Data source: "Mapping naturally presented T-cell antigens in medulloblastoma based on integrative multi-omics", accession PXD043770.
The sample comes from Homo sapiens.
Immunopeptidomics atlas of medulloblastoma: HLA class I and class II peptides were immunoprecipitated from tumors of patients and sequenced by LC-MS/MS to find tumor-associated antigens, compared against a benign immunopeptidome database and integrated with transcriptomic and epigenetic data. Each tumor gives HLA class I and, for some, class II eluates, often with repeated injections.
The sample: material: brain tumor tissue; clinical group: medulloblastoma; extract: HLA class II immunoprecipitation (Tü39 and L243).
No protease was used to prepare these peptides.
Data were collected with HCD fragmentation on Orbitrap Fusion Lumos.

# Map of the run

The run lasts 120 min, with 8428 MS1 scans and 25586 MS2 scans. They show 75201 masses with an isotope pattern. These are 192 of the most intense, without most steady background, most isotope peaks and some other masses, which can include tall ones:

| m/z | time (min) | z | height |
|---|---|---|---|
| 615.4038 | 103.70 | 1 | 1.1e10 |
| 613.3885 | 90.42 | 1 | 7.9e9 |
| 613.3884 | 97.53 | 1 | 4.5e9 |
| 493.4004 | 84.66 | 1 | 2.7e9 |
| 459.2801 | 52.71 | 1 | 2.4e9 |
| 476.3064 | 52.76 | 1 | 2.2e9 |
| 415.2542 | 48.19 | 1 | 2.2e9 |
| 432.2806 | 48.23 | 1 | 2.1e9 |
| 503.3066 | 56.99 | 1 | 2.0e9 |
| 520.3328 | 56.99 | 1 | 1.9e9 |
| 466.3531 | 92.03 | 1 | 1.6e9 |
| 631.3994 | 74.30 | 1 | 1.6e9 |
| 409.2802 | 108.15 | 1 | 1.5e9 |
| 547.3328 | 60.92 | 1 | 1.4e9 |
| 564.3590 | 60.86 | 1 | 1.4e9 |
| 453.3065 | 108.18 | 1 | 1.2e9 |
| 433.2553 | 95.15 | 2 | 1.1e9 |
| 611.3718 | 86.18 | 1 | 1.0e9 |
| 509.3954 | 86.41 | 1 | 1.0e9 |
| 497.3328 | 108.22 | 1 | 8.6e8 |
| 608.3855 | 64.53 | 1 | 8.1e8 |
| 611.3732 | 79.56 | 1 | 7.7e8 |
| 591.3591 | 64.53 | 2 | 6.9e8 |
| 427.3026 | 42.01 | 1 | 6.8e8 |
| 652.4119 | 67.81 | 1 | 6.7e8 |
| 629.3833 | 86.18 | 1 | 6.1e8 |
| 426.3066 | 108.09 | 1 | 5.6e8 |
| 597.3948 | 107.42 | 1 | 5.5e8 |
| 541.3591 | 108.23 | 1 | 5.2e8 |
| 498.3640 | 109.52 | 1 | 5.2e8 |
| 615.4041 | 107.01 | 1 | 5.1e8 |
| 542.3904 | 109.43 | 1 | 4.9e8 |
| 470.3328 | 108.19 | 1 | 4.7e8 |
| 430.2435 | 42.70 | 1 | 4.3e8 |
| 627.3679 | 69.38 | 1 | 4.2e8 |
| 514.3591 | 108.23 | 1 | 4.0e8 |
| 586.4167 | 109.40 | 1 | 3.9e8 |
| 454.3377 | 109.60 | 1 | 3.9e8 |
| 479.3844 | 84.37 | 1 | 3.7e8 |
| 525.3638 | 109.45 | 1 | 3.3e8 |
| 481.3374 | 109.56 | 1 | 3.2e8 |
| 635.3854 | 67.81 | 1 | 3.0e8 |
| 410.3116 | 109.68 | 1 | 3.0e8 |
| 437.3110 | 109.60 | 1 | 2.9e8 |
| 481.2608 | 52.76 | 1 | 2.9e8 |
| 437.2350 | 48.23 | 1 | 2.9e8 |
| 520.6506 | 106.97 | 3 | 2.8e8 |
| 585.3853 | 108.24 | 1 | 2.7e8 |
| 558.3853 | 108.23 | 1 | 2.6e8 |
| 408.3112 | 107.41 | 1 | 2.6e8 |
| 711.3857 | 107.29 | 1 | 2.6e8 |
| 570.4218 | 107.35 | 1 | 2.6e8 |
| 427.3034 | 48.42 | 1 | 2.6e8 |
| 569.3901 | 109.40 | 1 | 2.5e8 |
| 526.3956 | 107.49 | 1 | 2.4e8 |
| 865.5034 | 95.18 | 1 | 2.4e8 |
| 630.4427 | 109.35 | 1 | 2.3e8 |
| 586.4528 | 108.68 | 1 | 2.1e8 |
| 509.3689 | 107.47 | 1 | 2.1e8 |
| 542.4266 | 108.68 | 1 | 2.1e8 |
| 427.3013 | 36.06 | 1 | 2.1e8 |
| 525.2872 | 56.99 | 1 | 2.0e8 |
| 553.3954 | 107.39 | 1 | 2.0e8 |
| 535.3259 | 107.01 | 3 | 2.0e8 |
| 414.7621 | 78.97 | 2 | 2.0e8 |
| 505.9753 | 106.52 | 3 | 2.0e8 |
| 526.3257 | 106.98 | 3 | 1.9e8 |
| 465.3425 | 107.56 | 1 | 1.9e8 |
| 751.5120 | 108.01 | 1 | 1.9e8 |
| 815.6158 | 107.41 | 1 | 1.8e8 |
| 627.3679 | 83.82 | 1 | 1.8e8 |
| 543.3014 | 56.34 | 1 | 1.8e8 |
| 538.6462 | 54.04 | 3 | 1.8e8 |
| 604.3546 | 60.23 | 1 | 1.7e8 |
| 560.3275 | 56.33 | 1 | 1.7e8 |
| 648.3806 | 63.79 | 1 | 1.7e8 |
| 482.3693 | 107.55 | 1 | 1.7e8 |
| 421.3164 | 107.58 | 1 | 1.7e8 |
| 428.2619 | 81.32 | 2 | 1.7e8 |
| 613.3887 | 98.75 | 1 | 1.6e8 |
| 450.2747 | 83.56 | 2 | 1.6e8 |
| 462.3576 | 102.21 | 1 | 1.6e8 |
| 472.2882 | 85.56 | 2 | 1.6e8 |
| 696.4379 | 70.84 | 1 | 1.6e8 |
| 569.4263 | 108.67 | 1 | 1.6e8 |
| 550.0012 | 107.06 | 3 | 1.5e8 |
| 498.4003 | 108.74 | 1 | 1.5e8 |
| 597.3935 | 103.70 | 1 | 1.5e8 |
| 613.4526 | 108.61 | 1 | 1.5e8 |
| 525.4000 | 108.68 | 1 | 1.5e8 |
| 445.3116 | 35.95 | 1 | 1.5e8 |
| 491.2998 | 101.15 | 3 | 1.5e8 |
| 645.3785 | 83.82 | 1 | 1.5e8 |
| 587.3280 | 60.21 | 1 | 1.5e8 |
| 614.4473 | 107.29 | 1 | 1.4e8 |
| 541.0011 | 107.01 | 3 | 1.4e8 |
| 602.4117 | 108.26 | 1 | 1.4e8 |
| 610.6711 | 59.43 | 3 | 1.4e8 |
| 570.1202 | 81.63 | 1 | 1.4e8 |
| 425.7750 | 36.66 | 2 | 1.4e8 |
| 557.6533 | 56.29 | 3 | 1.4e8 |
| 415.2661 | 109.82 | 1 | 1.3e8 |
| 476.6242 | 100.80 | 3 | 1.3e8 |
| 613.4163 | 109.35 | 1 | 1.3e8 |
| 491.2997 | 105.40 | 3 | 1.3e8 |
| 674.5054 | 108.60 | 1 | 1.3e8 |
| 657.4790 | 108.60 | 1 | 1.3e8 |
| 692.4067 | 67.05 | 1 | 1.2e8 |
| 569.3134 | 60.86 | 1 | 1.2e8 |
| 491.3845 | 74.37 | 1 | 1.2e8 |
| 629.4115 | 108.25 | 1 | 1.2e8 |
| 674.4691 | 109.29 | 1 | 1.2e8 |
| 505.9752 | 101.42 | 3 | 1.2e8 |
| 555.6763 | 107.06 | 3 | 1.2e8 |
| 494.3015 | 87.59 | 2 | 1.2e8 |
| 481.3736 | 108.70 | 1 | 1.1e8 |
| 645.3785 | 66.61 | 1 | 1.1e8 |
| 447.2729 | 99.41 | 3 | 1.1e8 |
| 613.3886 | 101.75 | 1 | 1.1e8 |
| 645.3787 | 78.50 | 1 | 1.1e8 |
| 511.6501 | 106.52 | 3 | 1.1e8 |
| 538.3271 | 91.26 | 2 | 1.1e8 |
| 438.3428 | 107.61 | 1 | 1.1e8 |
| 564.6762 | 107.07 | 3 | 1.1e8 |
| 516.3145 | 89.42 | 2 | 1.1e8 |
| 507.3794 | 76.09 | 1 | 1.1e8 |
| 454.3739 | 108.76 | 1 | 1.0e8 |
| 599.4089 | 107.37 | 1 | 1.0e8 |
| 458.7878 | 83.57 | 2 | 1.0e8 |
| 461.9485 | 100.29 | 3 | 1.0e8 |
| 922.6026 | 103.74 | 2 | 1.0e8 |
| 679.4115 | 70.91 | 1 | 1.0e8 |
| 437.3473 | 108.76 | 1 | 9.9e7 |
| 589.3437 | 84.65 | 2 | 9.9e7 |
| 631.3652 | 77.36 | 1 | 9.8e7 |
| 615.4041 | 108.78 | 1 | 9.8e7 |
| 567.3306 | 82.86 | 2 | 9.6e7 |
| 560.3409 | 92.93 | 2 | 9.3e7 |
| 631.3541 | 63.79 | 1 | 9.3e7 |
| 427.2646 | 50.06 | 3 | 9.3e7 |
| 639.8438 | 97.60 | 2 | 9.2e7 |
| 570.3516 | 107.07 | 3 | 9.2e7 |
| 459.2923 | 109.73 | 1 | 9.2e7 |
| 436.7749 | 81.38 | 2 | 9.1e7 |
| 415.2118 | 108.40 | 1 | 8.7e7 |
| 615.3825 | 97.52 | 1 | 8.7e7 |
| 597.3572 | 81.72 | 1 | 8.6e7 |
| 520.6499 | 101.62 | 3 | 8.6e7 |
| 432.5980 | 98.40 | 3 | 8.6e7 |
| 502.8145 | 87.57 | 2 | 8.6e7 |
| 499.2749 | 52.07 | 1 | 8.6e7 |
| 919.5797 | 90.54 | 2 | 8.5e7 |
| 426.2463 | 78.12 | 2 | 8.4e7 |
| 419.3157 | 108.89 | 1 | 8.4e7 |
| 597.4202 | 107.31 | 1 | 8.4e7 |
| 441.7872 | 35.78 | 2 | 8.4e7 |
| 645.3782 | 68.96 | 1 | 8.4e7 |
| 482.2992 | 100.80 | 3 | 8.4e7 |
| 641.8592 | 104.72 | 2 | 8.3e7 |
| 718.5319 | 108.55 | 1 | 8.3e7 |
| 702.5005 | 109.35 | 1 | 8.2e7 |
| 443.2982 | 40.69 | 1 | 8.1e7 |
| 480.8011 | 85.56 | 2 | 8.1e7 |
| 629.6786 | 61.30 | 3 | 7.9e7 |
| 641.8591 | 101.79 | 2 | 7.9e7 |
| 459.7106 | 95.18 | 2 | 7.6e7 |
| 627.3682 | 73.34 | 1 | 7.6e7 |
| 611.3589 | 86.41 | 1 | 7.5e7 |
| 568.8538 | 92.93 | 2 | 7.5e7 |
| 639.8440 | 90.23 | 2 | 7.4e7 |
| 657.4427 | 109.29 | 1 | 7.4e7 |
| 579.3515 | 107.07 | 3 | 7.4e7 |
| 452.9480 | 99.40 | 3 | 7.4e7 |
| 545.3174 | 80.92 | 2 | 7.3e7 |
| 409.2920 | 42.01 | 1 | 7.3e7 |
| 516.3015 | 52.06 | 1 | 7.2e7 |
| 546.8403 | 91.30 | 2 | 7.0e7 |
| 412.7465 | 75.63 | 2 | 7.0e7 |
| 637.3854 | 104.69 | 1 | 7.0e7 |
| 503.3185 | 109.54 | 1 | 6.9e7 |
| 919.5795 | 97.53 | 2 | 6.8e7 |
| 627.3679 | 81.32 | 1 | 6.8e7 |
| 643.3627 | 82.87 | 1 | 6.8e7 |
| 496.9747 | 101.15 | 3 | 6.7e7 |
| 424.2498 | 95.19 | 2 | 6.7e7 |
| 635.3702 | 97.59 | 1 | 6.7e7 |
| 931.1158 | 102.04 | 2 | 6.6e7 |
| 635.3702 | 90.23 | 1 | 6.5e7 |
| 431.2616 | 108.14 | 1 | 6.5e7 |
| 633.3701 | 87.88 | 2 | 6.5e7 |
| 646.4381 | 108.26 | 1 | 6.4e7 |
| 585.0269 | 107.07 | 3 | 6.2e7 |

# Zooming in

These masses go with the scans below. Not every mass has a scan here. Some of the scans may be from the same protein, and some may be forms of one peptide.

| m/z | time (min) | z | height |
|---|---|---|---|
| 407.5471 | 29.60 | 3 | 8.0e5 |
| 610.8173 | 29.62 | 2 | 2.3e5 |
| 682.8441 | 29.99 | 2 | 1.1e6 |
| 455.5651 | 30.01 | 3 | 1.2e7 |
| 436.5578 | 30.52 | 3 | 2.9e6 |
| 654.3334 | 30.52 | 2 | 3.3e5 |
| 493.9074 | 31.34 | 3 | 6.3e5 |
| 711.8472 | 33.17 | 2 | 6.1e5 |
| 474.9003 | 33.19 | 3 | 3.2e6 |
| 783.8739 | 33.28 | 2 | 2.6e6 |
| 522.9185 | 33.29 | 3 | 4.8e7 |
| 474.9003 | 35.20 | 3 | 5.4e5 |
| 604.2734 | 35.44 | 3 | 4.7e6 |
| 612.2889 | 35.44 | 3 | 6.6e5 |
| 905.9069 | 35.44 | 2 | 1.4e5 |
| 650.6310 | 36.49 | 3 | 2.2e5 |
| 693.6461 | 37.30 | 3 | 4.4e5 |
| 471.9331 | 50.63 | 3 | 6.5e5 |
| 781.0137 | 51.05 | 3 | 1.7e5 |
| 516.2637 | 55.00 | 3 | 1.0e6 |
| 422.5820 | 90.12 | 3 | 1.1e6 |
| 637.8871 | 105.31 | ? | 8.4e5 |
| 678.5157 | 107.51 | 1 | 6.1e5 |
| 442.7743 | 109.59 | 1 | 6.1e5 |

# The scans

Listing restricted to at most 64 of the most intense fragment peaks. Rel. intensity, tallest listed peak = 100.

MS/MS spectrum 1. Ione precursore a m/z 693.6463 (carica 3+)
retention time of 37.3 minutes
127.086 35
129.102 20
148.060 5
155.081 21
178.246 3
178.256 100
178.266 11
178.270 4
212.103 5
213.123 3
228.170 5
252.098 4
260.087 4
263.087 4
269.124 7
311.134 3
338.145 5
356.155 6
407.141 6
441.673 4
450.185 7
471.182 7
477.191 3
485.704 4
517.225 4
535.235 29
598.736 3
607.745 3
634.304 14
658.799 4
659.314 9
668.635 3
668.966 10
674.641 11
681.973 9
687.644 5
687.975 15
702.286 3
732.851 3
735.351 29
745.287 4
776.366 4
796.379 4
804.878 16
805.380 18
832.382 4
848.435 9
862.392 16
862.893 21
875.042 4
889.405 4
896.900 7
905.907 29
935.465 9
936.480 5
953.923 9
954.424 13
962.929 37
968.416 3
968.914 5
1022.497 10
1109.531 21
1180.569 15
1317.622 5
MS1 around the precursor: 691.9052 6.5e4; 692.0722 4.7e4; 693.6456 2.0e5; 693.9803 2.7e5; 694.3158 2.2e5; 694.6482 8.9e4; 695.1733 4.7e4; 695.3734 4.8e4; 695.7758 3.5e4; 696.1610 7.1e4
Proposed sequence: GPNSDGSFHASSSLTVKSGDE
Estimated confidence: 99%
Peak labels: a2 at 127.086, y1 at 148.060, b2 at 155.081, internal PN at 212.103, internal VK at 228.170, b3-NH3 at 252.098, internal SDG at 260.087, y2 at 263.087, b3 at 269.124, b4-H2O at 338.145, b4 at 356.155, y4 at 407.141, b9-NH3^2 at 441.673, b9^2 at 450.185, b5 at 471.182, b10-NH3^2 at 477.191, b10^2 at 485.704, y5-H2O at 517.225, y5 at 535.235, b13-NH3^2 at 607.745, y6 at 634.304, y13^2 at 659.314, y20^3 at 674.641, parent-H2O^3 at 687.644, parent-NH3^3 at 687.975, y14^2 at 732.851, y7 at 735.351, y15^2 at 776.366, y16^2 at 804.878, y16^2 13C at 805.380, y8 at 848.435, y17^2 at 862.392, y17^2 13C at 862.893, y18-H2O^2 at 896.900, y18^2 at 905.907, y9 at 935.465, y19-H2O^2 at 953.923, y19-NH3^2 at 954.424, y19^2 at 962.929, y10 at 1022.497, y11 at 1109.531, y12 at 1180.569, y13 at 1317.622

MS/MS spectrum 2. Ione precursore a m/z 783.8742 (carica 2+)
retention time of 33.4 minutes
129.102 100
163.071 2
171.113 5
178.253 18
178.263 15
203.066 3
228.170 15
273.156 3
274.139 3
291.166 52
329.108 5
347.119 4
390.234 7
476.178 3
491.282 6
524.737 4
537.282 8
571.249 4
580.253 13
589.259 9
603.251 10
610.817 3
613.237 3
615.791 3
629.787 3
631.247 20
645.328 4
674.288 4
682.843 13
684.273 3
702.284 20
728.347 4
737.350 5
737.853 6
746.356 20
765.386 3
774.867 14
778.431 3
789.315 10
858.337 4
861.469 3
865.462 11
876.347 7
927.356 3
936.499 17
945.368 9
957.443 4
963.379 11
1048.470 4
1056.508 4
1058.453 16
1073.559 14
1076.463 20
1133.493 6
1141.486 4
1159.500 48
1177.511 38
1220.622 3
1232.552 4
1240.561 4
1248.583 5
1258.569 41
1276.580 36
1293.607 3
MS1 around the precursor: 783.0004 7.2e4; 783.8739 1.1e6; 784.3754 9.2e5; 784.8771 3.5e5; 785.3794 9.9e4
Proposed sequence: SDGSFHASSSLTVKSG
Estimated confidence: 99%
Peak labels: y2 at 163.071, b2 at 203.066, internal VK at 228.170, y3-H2O at 273.156, y3-NH3 at 274.139, y3 at 291.166, b4-H2O at 329.108, b4 at 347.119, y4 at 390.234, b5-H2O at 476.178, y5 at 491.282, y11^2 at 537.282, b12-H2O^2 at 580.253, b12^2 at 589.259, a6 at 603.251, y12^2 at 610.817, b6-H2O at 613.237, b13-H2O^2 at 629.787, b6 at 631.247, y13-H2O^2 at 645.328, a7 at 674.288, y14^2 at 682.843, b7-H2O at 684.273, b7 at 702.284, b15-H2O^2 at 737.350, b15-H2O^2 13C at 737.853, b15^2 at 746.356, parent-H2O^2 at 774.867, y8 at 778.431, b8 at 789.315, b9-H2O at 858.337, y9 at 865.462, b9 at 876.347, y10 at 936.499, b10-H2O at 945.368, b10 at 963.379, a11 at 1048.470, b11-H2O at 1058.453, y11 at 1073.559, b11 at 1076.463, b12-H2O at 1159.500, b12 at 1177.511, y12 at 1220.622, a13 at 1248.583, b13-H2O at 1258.569, b13 at 1276.580

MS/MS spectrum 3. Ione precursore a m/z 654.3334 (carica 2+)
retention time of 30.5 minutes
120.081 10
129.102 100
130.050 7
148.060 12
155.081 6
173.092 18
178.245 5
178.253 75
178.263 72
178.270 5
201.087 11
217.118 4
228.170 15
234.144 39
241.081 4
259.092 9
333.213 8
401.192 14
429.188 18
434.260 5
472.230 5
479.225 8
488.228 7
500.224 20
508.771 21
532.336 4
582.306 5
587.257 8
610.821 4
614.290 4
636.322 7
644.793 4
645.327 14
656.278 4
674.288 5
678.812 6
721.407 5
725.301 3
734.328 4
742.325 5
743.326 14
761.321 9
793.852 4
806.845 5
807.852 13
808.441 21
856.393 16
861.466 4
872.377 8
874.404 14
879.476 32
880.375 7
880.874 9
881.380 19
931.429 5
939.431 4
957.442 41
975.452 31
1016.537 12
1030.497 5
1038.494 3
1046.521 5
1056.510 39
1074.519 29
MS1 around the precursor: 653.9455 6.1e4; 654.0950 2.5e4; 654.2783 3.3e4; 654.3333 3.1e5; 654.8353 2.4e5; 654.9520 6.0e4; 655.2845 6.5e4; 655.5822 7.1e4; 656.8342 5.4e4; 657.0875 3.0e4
Proposed sequence: GSFHASSSLTVKS
Estimated confidence: 99%
Peak labels: Imm-F at 120.081, y2-NH3 at 217.118, internal VK at 228.170, y2 at 234.144, y3 at 333.213, a4 at 401.192, b4 at 429.188, y4 at 434.260, a5 at 472.230, b10-H2O^2 at 479.225, b10^2 at 488.228, b5 at 500.224, y10^2 at 508.771, y11^2 at 582.306, b6 at 587.257, parent-H2O^2 at 645.327, b7-H2O at 656.278, b7 at 674.288, y7 at 721.407, b8 at 761.321, y8 at 808.441, b9-H2O at 856.393, y9-H2O at 861.466, b9 at 874.404, y9 at 879.476, b10-H2O at 957.442, b10 at 975.452, y10 at 1016.537, a11 at 1046.521, b11-H2O at 1056.510, b11 at 1074.519

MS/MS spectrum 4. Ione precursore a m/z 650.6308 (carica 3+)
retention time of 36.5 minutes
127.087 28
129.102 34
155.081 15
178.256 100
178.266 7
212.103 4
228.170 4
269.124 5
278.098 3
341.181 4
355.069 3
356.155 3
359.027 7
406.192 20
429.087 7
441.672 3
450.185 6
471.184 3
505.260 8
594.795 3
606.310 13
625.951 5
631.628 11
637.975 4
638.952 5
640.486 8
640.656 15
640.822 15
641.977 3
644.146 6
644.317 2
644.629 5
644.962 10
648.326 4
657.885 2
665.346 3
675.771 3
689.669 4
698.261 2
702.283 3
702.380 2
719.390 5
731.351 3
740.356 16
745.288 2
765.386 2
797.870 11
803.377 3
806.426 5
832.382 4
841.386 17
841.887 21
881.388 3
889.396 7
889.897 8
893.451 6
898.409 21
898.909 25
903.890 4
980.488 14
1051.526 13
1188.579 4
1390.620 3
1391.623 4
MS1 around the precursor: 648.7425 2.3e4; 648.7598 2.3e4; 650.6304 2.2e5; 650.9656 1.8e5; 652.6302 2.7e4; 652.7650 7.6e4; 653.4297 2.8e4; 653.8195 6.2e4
Against scan 1, the neutral mass is about 129.05 Da lighter. The peaks in common include scan 1's b2, b3, b4, b5 and b9^2. Moved by the same mass: scan 1's y4 to 278.098 (y3 here), y5 to 406.192 (y4 here), y6 to 505.260 (y5 here), y7 to 606.310 (y6 here), y8 to 719.390 (y7 here).
Proposed sequence: GPNSDGSFHASSSLTVKSGD
Estimated confidence: 99%
Peak labels: a2 at 127.087, b2 at 155.081, internal PN at 212.103, internal VK at 228.170, b3 at 269.124, y3 at 278.098, b4 at 356.155, y4 at 406.192, b9-NH3^2 at 441.672, b9^2 at 450.185, b5 at 471.184, y5 at 505.260, y12^2 at 594.795, y6 at 606.310, y19^3 at 631.628, parent-H2O^3 at 644.629, parent-NH3^3 at 644.962, y7 at 719.390, y15-H2O^2 at 731.351, y15^2 at 740.356, y16^2 at 797.870, y8 at 806.426, y17-H2O^2 at 832.382, y17^2 at 841.386, y17^2 13C at 841.887, y18-H2O^2 at 889.396, y18-NH3^2 at 889.897, y9 at 893.451, y18^2 at 898.409, y18^2 13C at 898.909, y10 at 980.488, y11 at 1051.526, y12 at 1188.579

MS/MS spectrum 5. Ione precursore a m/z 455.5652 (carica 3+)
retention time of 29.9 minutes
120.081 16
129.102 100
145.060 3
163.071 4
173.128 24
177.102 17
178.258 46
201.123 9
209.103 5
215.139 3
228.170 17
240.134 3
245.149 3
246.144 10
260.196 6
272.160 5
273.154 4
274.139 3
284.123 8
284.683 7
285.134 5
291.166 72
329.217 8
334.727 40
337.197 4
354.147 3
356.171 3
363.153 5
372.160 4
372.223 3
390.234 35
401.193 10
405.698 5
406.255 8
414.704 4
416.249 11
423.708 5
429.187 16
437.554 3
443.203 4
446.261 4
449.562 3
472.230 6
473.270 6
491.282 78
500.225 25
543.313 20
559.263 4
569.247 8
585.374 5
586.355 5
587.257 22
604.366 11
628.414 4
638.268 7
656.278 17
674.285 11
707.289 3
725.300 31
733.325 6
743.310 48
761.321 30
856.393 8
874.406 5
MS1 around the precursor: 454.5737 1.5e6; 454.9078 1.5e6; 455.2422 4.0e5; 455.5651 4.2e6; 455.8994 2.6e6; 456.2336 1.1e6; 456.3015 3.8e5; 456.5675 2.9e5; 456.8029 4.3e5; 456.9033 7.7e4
Against scan 3, the neutral mass is about 57.02 Da heavier. Recurring here: that scan's b4, b5, b6, b7, b8 and b9. Shifted by that mass: that scan's y2 to 291.166 (y3 here), y3 to 390.234 (y4 here), y4 to 491.282 (y5 here).
Proposed sequence: GSFHASSSLTVKSG
Estimated confidence: 99%
Peak labels: Imm-F at 120.081, b2 at 145.060, y2 at 163.071, internal SL-CO at 173.128, internal SL at 201.123, internal HA at 209.103, internal LT at 215.139, internal VK at 228.170, y5^2 at 246.144, y3-H2O at 273.154, y3-NH3 at 274.139, internal FH at 285.134, y3 at 291.166, internal TVK at 329.217, y7-H2O^2 at 337.197, internal FHA at 356.171, b8-H2O^2 at 372.160, y4-H2O at 372.223, y4 at 390.234, a4 at 401.193, internal TVKS at 416.249, b4 at 429.187, internal SFHA at 443.203, parent-H2O^3 at 449.562, a5 at 472.230, y5-H2O at 473.270, y5 at 491.282, b5 at 500.225, a6 at 559.263, b6-H2O at 569.247, y6-H2O at 586.355, b6 at 587.257, y6 at 604.366, b7-H2O at 656.278, b7 at 674.285, a8 at 733.325, b8-H2O at 743.310, b8 at 761.321, b9-H2O at 856.393, b9 at 874.406

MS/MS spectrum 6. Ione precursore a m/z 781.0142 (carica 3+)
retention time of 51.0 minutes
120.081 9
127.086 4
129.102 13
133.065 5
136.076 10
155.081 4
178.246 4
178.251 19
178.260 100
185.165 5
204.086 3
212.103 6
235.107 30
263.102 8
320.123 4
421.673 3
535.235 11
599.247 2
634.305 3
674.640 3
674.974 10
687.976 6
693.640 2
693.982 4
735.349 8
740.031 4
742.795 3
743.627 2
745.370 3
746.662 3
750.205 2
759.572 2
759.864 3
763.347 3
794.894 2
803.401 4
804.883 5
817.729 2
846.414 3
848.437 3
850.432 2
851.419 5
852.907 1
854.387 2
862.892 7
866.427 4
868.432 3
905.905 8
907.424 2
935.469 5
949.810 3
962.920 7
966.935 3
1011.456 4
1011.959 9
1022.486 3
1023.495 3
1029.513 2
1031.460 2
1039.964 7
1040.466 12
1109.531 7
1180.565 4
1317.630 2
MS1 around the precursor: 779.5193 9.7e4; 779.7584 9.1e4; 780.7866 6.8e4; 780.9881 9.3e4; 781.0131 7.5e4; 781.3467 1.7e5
Relative to scan 1, the neutral mass is about 262.10 Da heavier. Recurring here: that scan's y10, y11, y12, y13, y16^2, y18^2, y19^2 and y20^3.
Proposed sequence: DFGPNSDGSFHASSSLTVKSGDE
Estimated confidence: 99%
Peak labels: Imm-F at 120.081, a2 at 235.107, b2 at 263.102, b3 at 320.123, y5 at 535.235, y6 at 634.305, y20^3 at 674.640, y21^3 at 693.640, y7 at 735.349, y16^2 at 804.883, y8 at 848.437, y18^2 at 905.905, y9 at 935.469, y19^2 at 962.920, b20^2 at 1011.456, b20^2 13C at 1011.959, y10 at 1022.486, y10 13C at 1023.495, b21-NH3^2 at 1031.460, b21^2 at 1039.964, b21^2 13C at 1040.466, y11 at 1109.531, y12 at 1180.565, y13 at 1317.630

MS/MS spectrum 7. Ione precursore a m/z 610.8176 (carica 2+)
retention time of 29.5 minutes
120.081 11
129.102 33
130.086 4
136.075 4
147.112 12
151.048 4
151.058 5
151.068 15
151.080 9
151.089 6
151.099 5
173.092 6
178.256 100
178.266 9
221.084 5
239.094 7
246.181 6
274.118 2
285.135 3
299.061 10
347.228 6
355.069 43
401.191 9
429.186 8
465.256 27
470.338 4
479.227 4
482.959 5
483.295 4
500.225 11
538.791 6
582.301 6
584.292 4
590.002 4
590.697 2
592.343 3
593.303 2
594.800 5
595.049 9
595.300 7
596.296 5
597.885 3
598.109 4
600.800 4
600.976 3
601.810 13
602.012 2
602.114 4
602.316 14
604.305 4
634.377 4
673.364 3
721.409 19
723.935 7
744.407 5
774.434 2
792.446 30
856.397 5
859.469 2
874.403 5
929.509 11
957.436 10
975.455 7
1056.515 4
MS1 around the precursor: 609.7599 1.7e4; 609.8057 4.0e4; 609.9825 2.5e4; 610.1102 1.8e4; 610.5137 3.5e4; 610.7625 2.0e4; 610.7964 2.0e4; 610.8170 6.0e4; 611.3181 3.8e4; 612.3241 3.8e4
Against scan 3, the neutral mass is about 87.03 Da lighter. The peaks in common include that scan's b4, b5, b9 and b10. Moved by the same mass: scan 3's y2 to 147.112 (y1 here), y3 to 246.181 (y2 here), y4 to 347.228 (y3 here), y7 to 634.377 (y6 here), y8 to 721.409 (y7 here).
Proposed sequence: GSFHASSSLTVK
Estimated confidence: 99%
Peak labels: Imm-F at 120.081, y1-H2O at 129.102, y1-NH3 at 130.086, y1 at 147.112, y2 at 246.181, b3-H2O at 274.118, y3 at 347.228, a4 at 401.191, b4 at 429.186, y9^2 at 465.256, b10-H2O^2 at 479.227, b5 at 500.225, y10^2 at 538.791, y11^2 at 582.301, parent-H2O^2 at 601.810, parent-H2O^2 13C at 602.316, y6 at 634.377, y7 at 721.409, y8-H2O at 774.434, y8 at 792.446, b9-H2O at 856.397, b9 at 874.403, y9 at 929.509, b10-H2O at 957.436, b10 at 975.455, b11-H2O at 1056.515

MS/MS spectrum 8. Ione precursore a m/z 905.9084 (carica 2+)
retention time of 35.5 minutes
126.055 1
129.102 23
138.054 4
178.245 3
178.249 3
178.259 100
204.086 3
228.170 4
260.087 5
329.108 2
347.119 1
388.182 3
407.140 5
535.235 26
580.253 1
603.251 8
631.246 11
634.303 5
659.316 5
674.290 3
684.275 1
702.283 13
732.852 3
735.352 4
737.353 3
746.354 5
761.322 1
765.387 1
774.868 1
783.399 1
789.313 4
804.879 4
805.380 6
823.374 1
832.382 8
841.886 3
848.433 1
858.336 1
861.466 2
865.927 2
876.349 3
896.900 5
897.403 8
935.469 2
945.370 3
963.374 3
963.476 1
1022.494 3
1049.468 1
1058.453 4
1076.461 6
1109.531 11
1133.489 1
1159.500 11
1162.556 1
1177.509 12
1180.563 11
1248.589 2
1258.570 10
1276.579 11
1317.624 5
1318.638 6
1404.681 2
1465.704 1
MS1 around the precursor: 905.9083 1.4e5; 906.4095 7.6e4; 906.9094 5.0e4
Relative to scan 2, this peptide measures about 244.07 Da heavier. The peaks in common include that scan's b7, b8, b9, b10, b11, b12, b13 and b15^2. Shifted by that mass: scan 2's y2 to 407.140 (y4 here), y3 to 535.235 (y5 here), y4 to 634.303 (y6 here), y5 to 735.352 (y7 here), y8 to 1022.494 (y10 here).
Proposed sequence: SDGSFHASSSLTVKSGDE
Estimated confidence: 99%
Peak labels: internal VK at 228.170, b3 at 260.087, b4-H2O at 329.108, b4 at 347.119, internal KSGD at 388.182, y4 at 407.140, y5 at 535.235, b12-H2O^2 at 580.253, a6 at 603.251, b6 at 631.246, y6 at 634.303, y13^2 at 659.316, a7 at 674.290, b7-H2O at 684.275, b7 at 702.283, y14^2 at 732.852, y7 at 735.352, b15-H2O^2 at 737.353, b15^2 at 746.354, a8 at 761.322, b16^2 at 774.868, b8 at 789.313, y16^2 at 804.879, y16^2 13C at 805.380, b17-H2O^2 at 823.374, b17^2 at 832.382, y8 at 848.433, b9-H2O at 858.336, b9 at 876.349, parent-H2O^2 at 896.900, parent-H2O^2 13C at 897.403, y9 at 935.469, b10-H2O at 945.370, b10 at 963.374, y10 at 1022.494, b11-H2O at 1058.453, b11 at 1076.461, y11 at 1109.531, b12-H2O at 1159.500, y12-H2O at 1162.556, b12 at 1177.509, y12 at 1180.563, a13 at 1248.589, b13-H2O at 1258.570, b13 at 1276.579, y13 at 1317.624, y13 13C at 1318.638, b14 at 1404.681

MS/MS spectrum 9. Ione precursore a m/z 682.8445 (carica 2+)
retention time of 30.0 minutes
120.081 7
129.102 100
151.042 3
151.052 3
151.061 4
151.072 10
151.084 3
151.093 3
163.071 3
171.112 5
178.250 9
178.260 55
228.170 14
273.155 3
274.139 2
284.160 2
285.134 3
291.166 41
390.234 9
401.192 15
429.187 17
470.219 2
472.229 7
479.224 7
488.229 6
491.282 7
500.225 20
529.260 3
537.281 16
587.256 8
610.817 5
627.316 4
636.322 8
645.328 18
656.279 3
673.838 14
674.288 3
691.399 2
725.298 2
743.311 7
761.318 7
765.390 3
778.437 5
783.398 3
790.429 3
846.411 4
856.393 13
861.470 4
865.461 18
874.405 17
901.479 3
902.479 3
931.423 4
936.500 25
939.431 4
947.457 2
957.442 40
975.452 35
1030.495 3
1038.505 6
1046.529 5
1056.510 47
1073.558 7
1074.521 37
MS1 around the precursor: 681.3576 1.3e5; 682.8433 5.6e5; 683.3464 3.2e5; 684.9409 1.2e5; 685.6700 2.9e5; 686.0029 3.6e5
Same neutral mass as scan 5, at another charge and at about the same time. Shared peaks include scan 5's b6, b7, b8, b9, y2, y3, y4 and y5.
Proposed sequence: GSFHASSSLTVKSG
Estimated confidence: 99%
Peak labels: Imm-F at 120.081, y2 at 163.071, internal VK at 228.170, y3-H2O at 273.155, y3-NH3 at 274.139, internal FH at 285.134, y3 at 291.166, y4 at 390.234, a4 at 401.192, b4 at 429.187, a5 at 472.229, b10-H2O^2 at 479.224, b10^2 at 488.229, y5 at 491.282, b5 at 500.225, y11^2 at 537.281, b6 at 587.256, y12^2 at 610.817, b13-H2O^2 at 636.322, b13^2 at 645.328, b7-H2O at 656.279, parent-H2O^2 at 673.838, b7 at 674.288, y7 at 691.399, b8-H2O at 743.311, b8 at 761.318, y8 at 778.437, a9 at 846.411, b9-H2O at 856.393, y9 at 865.461, b9 at 874.405, y10 at 936.500, a10 at 947.457, b10-H2O at 957.442, b10 at 975.452, a11 at 1046.529, b11-H2O at 1056.510, y11 at 1073.558, b11 at 1074.521

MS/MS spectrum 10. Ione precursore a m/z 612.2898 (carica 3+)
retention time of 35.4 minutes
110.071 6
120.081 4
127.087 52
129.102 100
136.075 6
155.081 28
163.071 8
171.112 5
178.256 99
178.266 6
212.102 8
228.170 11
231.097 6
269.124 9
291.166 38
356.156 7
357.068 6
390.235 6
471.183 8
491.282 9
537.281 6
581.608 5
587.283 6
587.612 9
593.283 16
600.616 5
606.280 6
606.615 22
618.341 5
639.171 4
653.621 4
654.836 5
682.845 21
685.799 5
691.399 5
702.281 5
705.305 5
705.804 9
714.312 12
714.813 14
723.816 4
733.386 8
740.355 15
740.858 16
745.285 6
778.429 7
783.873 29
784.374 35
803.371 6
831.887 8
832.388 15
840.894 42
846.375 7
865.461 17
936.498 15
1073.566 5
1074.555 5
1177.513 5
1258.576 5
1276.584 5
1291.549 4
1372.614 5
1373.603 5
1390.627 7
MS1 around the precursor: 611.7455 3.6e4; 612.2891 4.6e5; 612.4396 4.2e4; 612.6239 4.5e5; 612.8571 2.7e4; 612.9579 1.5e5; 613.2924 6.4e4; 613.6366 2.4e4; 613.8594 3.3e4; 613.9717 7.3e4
Compared with scan 4, the neutral mass is about 115.02 Da lighter. Recurring here: scan 4's b2, b3, b4 and b5. Shifted by that mass: that scan's y3 to 163.071 (y2 here), y4 to 291.166 (y3 here), y5 to 390.235 (y4 here), y6 to 491.282 (y5 here), y8 to 691.399 (y7 here).
Proposed sequence: GPNSDGSFHASSSLTVKSG
Estimated confidence: 99%
Peak labels: Imm-H at 110.071, Imm-F at 120.081, a2 at 127.087, b2 at 155.081, y2 at 163.071, internal PN at 212.102, internal VK at 228.170, b3 at 269.124, y3 at 291.166, b4 at 356.156, y4 at 390.235, b5 at 471.183, y5 at 491.282, y11^2 at 537.281, y18^3 at 593.283, parent-H2O^3 at 606.280, parent-NH3^3 at 606.615, y14^2 at 682.845, y7 at 691.399, b15-H2O^2 at 714.312, b15-H2O^2 13C at 714.813, y15^2 at 740.355, y15^2 13C at 740.858, b8-NH3 at 745.285, y8 at 778.429, y16^2 at 783.873, y16^2 13C at 784.374, y17-H2O^2 at 831.887, y17-NH3^2 at 832.388, y17^2 at 840.894, y9 at 865.461, y10 at 936.498, y11 at 1073.566

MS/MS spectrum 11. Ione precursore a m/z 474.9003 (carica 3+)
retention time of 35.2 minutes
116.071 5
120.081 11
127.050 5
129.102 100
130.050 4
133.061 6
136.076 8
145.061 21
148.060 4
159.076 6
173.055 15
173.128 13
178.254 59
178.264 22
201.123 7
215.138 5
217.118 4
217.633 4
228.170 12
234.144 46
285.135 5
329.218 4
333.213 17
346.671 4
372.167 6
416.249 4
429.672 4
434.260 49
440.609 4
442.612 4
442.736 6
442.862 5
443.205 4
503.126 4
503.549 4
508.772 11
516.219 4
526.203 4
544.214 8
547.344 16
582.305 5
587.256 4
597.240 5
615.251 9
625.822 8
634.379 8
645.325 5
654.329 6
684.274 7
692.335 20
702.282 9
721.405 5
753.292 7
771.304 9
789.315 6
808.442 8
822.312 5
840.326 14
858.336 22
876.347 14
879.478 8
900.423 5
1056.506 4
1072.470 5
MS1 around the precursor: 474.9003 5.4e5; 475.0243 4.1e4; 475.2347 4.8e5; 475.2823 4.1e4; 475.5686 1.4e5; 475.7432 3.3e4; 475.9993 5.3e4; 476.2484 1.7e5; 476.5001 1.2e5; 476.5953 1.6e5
Compared with scan 3, this peptide measures about 115.03 Da heavier. Shared peaks include scan 3's y2, y3, y4, y7, y8, y9, y10^2 and y11^2. Moved by the same mass: that scan's b4 to 544.214 (b5 here), b5 to 615.251 (b6 here), b6 to 702.282 (b7 here), b7 to 789.315 (b8 here), b8 to 876.347 (b9 here).
Proposed sequence: DGSFHASSSLTVKS
Estimated confidence: 99%
Peak labels: Imm-F at 120.081, a2 at 145.061, internal AS at 159.076, b2 at 173.055, internal SL-CO at 173.128, internal SL at 201.123, internal LT at 215.138, y2-NH3 at 217.118, y4^2 at 217.633, internal VK at 228.170, y2 at 234.144, internal FH at 285.135, internal TVK at 329.218, y3 at 333.213, internal SFH at 372.167, y4-H2O at 416.249, b9-H2O^2 at 429.672, y4 at 434.260, internal SFHA at 443.205, y10^2 at 508.772, a5 at 516.219, b5-H2O at 526.203, b5 at 544.214, y5 at 547.344, y11^2 at 582.305, a6 at 587.256, b6-H2O at 597.240, b6 at 615.251, y12^2 at 625.822, y6 at 634.379, y13-H2O^2 at 645.325, y13^2 at 654.329, b7-H2O at 684.274, b7 at 702.282, y7 at 721.405, b8-H2O at 771.304, b8 at 789.315, y8 at 808.442, b9-H2O at 858.336, b9 at 876.347, y9 at 879.478, b11-H2O at 1072.470

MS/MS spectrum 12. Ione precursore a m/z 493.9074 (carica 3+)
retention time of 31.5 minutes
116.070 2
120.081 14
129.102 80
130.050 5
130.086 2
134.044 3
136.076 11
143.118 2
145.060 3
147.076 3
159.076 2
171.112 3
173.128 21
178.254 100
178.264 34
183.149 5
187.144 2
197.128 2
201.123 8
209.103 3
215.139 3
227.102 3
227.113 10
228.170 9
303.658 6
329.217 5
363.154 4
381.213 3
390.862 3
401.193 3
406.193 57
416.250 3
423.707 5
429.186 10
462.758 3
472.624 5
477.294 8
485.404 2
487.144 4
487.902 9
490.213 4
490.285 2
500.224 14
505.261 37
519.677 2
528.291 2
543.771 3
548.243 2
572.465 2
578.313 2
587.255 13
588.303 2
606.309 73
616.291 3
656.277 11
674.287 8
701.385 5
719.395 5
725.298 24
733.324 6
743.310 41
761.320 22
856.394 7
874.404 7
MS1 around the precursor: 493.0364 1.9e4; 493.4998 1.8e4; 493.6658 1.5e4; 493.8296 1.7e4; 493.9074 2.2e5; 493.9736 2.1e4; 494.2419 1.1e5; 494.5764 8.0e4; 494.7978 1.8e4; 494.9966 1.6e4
Relative to scan 9, the neutral mass is about 115.03 Da heavier. Shared peaks include that scan's b4, b5, b6, b7, b8 and b9. Shifted by that mass: scan 9's y3 to 406.193 (y4 here), y4 to 505.261 (y5 here), y5 to 606.309 (y6 here).
Proposed sequence: GSFHASSSLTVKSGD
Estimated confidence: 99%
Peak labels: Imm-F at 120.081, y1 at 134.044, b2 at 145.060, internal AS at 159.076, internal SL-CO at 173.128, internal LT-CO at 187.144, internal LT-H2O at 197.128, internal SL at 201.123, internal HA at 209.103, internal LT at 215.139, internal VK at 228.170, y6^2 at 303.658, internal TVK at 329.217, a4 at 401.193, y4 at 406.193, internal TVKS at 416.250, b4 at 429.186, parent-H2O^3 at 487.902, b5 at 500.224, y5 at 505.261, b6 at 587.255, y6-H2O at 588.303, y6 at 606.309, b7-H2O at 656.277, b7 at 674.287, y7-H2O at 701.385, y7 at 719.395, a8 at 733.324, b8-H2O at 743.310, b8 at 761.320, b9-H2O at 856.394, b9 at 874.404

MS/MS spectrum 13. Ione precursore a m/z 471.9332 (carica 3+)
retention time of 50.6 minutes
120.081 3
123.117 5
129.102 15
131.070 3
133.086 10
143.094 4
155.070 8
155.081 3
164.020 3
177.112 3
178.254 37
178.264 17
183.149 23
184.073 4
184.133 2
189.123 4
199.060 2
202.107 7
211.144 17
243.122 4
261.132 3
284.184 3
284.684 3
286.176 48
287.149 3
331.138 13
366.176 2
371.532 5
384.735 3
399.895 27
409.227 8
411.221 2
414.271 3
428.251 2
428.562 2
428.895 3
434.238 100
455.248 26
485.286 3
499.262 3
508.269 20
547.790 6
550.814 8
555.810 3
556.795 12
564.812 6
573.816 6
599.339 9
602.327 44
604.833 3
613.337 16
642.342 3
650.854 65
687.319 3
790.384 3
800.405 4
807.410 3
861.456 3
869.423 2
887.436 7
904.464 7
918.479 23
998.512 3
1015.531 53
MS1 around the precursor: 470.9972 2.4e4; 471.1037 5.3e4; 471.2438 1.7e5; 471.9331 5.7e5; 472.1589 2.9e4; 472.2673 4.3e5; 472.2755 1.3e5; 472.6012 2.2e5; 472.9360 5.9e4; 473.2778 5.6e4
Proposed sequence: LPGNFRDLSKPIG
Estimated confidence: 95%
Peak labels: Imm-F at 120.081, a2 at 183.149, y2 at 189.123, b2 at 211.144, y3 at 286.176, y4 at 414.271, y12^3 at 434.238, b10-H2O^2 at 555.810, b10^2 at 564.812, y10^2 at 573.816, y11^2 at 602.327, b11^2 at 613.337, y12-NH3^2 at 642.342, y12^2 at 650.854, internal PGNFRD at 687.319, b7 at 800.405

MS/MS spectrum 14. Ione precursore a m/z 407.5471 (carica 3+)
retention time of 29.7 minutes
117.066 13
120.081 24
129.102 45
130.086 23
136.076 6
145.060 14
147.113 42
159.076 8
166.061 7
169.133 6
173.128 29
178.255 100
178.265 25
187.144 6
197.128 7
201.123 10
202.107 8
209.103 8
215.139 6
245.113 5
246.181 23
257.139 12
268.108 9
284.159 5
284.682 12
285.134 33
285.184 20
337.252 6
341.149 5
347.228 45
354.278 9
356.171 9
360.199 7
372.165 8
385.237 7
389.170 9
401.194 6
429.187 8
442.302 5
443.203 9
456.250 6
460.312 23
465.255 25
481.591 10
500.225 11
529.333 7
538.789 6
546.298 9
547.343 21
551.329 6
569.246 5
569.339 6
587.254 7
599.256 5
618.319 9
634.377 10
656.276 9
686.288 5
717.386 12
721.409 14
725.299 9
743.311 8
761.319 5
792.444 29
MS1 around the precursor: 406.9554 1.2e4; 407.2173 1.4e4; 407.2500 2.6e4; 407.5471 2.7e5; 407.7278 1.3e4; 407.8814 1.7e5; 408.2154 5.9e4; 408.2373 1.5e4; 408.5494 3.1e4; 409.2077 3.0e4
Same neutral mass as scan 7, in a different charge state and at about the same time. The peaks in common include scan 7's y1, y2, y3, y6, y7, y8, y9^2 and y10^2.
Proposed sequence: GSFHASSSLTVK
Estimated confidence: 99%
Peak labels: a2 at 117.066, Imm-F at 120.081, y1-H2O at 129.102, y1-NH3 at 130.086, b2 at 145.060, y1 at 147.113, internal AS at 159.076, internal SL-CO at 173.128, internal LT-CO at 187.144, internal LT-H2O at 197.128, internal SL at 201.123, internal HA at 209.103, internal LT at 215.139, y2 at 246.181, internal FH-CO at 257.139, internal FH at 285.134, y3 at 347.228, internal FHA at 356.171, internal SFH at 372.165, a4 at 401.194, b4 at 429.187, y4-H2O at 442.302, internal SFHA at 443.203, y9-H2O^2 at 456.250, y4 at 460.312, y9^2 at 465.255, b5 at 500.225, y5-H2O at 529.333, y10^2 at 538.789, y5 at 547.343, b6-H2O at 569.246, b6 at 587.254, y6 at 634.377, b7-H2O at 656.276, y7 at 721.409, b8-H2O at 743.311, b8 at 761.319, y8 at 792.444

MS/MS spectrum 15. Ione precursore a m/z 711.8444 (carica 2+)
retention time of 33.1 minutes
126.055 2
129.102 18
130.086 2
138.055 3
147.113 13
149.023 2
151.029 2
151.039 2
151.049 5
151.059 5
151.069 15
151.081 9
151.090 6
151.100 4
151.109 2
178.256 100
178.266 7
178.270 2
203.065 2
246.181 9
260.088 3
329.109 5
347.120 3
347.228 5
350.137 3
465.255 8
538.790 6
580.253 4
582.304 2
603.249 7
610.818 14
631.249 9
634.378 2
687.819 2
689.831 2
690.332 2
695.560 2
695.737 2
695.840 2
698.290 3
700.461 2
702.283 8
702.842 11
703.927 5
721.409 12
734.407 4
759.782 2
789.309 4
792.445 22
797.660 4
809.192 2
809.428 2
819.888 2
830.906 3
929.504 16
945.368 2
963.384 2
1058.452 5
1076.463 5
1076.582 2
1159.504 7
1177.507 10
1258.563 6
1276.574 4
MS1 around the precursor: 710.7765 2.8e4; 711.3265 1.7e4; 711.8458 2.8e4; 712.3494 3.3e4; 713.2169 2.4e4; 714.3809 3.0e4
Relative to scan 2, this peptide measures about 144.06 Da lighter. The peaks in common include scan 2's b4, b6, b7, b8, b10, b11, b12 and b13. Shifted by that mass: that scan's y4 to 246.181 (y2 here), y5 to 347.228 (y3 here), y8 to 634.378 (y6 here), y9 to 721.409 (y7 here), y10 to 792.445 (y8 here).
Proposed sequence: SDGSFHASSSLTVK
Estimated confidence: 99%
Peak labels: y1-H2O at 129.102, y1-NH3 at 130.086, y1 at 147.113, b2 at 203.065, y2 at 246.181, b3 at 260.088, b4-H2O at 329.109, b4 at 347.120, y3 at 347.228, y9^2 at 465.255, y10^2 at 538.790, b12-H2O^2 at 580.253, y11^2 at 582.304, a6 at 603.249, y12^2 at 610.818, b6 at 631.249, y6 at 634.378, b7 at 702.283, parent-H2O^2 at 702.842, y7 at 721.409, b8 at 789.309, y8 at 792.445, y9 at 929.504, b10-H2O at 945.368, b10 at 963.384, b11-H2O at 1058.452, b11 at 1076.463, y10 at 1076.582, b12-H2O at 1159.504, b12 at 1177.507, b13-H2O at 1258.563, b13 at 1276.574

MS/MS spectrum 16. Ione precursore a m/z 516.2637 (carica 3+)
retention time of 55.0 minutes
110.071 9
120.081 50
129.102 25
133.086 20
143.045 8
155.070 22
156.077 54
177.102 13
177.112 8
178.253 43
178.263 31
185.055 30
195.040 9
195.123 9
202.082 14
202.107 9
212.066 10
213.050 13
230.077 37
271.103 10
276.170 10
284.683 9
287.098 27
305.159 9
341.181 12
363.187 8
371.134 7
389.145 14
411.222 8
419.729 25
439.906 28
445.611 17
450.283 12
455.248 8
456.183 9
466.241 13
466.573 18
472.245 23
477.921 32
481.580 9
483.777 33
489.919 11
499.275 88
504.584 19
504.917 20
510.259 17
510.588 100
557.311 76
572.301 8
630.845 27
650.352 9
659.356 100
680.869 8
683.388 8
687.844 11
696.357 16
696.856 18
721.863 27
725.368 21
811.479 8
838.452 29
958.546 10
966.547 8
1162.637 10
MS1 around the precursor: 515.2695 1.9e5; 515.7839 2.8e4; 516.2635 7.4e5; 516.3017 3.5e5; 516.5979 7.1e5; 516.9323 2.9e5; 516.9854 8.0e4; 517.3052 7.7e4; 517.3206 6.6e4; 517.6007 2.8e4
Proposed sequence: DNGFFKILRGQDH
Estimated confidence: 99%
Peak labels: Imm-H at 110.071, Imm-F at 120.081, y1 at 156.077, a2 at 202.082, b2-H2O at 212.066, b2-NH3 at 213.050, b2 at 230.077, y2 at 271.103, internal FK at 276.170, b3 at 287.098, y6^2 at 363.187, y7^2 at 419.729, y11^3 at 439.906, y4 at 456.183, y12^3 at 477.921, y8^2 at 483.777, parent-H2O^3 at 510.259, parent-NH3^3 at 510.588, y9^2 at 557.311, y10^2 at 630.845, y11-H2O^2 at 650.352, y11^2 at 659.356, b12-NH3^2 at 687.844, b12^2 at 696.357, b12^2 13C at 696.856, y6 at 725.368, y7 at 838.452, y8 at 966.547

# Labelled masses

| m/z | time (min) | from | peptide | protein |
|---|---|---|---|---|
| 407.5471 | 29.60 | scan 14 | GSFHASSSLTVK | FCGRT |
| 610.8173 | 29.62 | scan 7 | GSFHASSSLTVK | FCGRT |
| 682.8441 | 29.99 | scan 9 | GSFHASSSLTVKSG | FCGRT |
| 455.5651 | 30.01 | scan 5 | GSFHASSSLTVKSG | FCGRT |
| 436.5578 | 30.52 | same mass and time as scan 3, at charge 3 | GSFHASSSLTVKS | FCGRT |
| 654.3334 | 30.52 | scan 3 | GSFHASSSLTVKS | FCGRT |
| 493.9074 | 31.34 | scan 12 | GSFHASSSLTVKSGD | FCGRT |
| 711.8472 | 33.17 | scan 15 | SDGSFHASSSLTVK | FCGRT |
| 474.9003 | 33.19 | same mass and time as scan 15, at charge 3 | SDGSFHASSSLTVK | FCGRT |
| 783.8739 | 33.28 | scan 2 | SDGSFHASSSLTVKSG | FCGRT |
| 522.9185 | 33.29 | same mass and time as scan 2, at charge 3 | SDGSFHASSSLTVKSG | FCGRT |
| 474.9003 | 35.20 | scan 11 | DGSFHASSSLTVKS | FCGRT |
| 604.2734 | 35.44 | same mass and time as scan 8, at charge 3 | SDGSFHASSSLTVKSGDE | FCGRT |
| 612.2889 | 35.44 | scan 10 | GPNSDGSFHASSSLTVKSG | FCGRT |
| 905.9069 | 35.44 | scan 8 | SDGSFHASSSLTVKSGDE | FCGRT |
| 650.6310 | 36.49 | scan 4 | GPNSDGSFHASSSLTVKSGD | FCGRT |
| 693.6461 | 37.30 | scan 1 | GPNSDGSFHASSSLTVKSGDE | FCGRT |
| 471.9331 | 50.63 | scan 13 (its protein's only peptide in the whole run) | LPGNFRDLSKPIG | NBEA (rests on one peptide) |
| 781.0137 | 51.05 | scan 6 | DFGPNSDGSFHASSSLTVKSGDE | FCGRT |
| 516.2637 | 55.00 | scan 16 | DNGFFKILRGQDH | CTSB |
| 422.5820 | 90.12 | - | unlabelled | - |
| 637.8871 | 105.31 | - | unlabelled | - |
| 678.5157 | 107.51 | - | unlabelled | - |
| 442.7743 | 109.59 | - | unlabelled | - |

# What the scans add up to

- Scans 1, 2, 3, 4, 5, 6, 7, 8, 9, 10, 11, 12, 14 and 15: 12 peptides of IgG receptor FcRn large subunit p51 (FCGRT, P55899). These scans cover residues 248-270 of its 365 residues.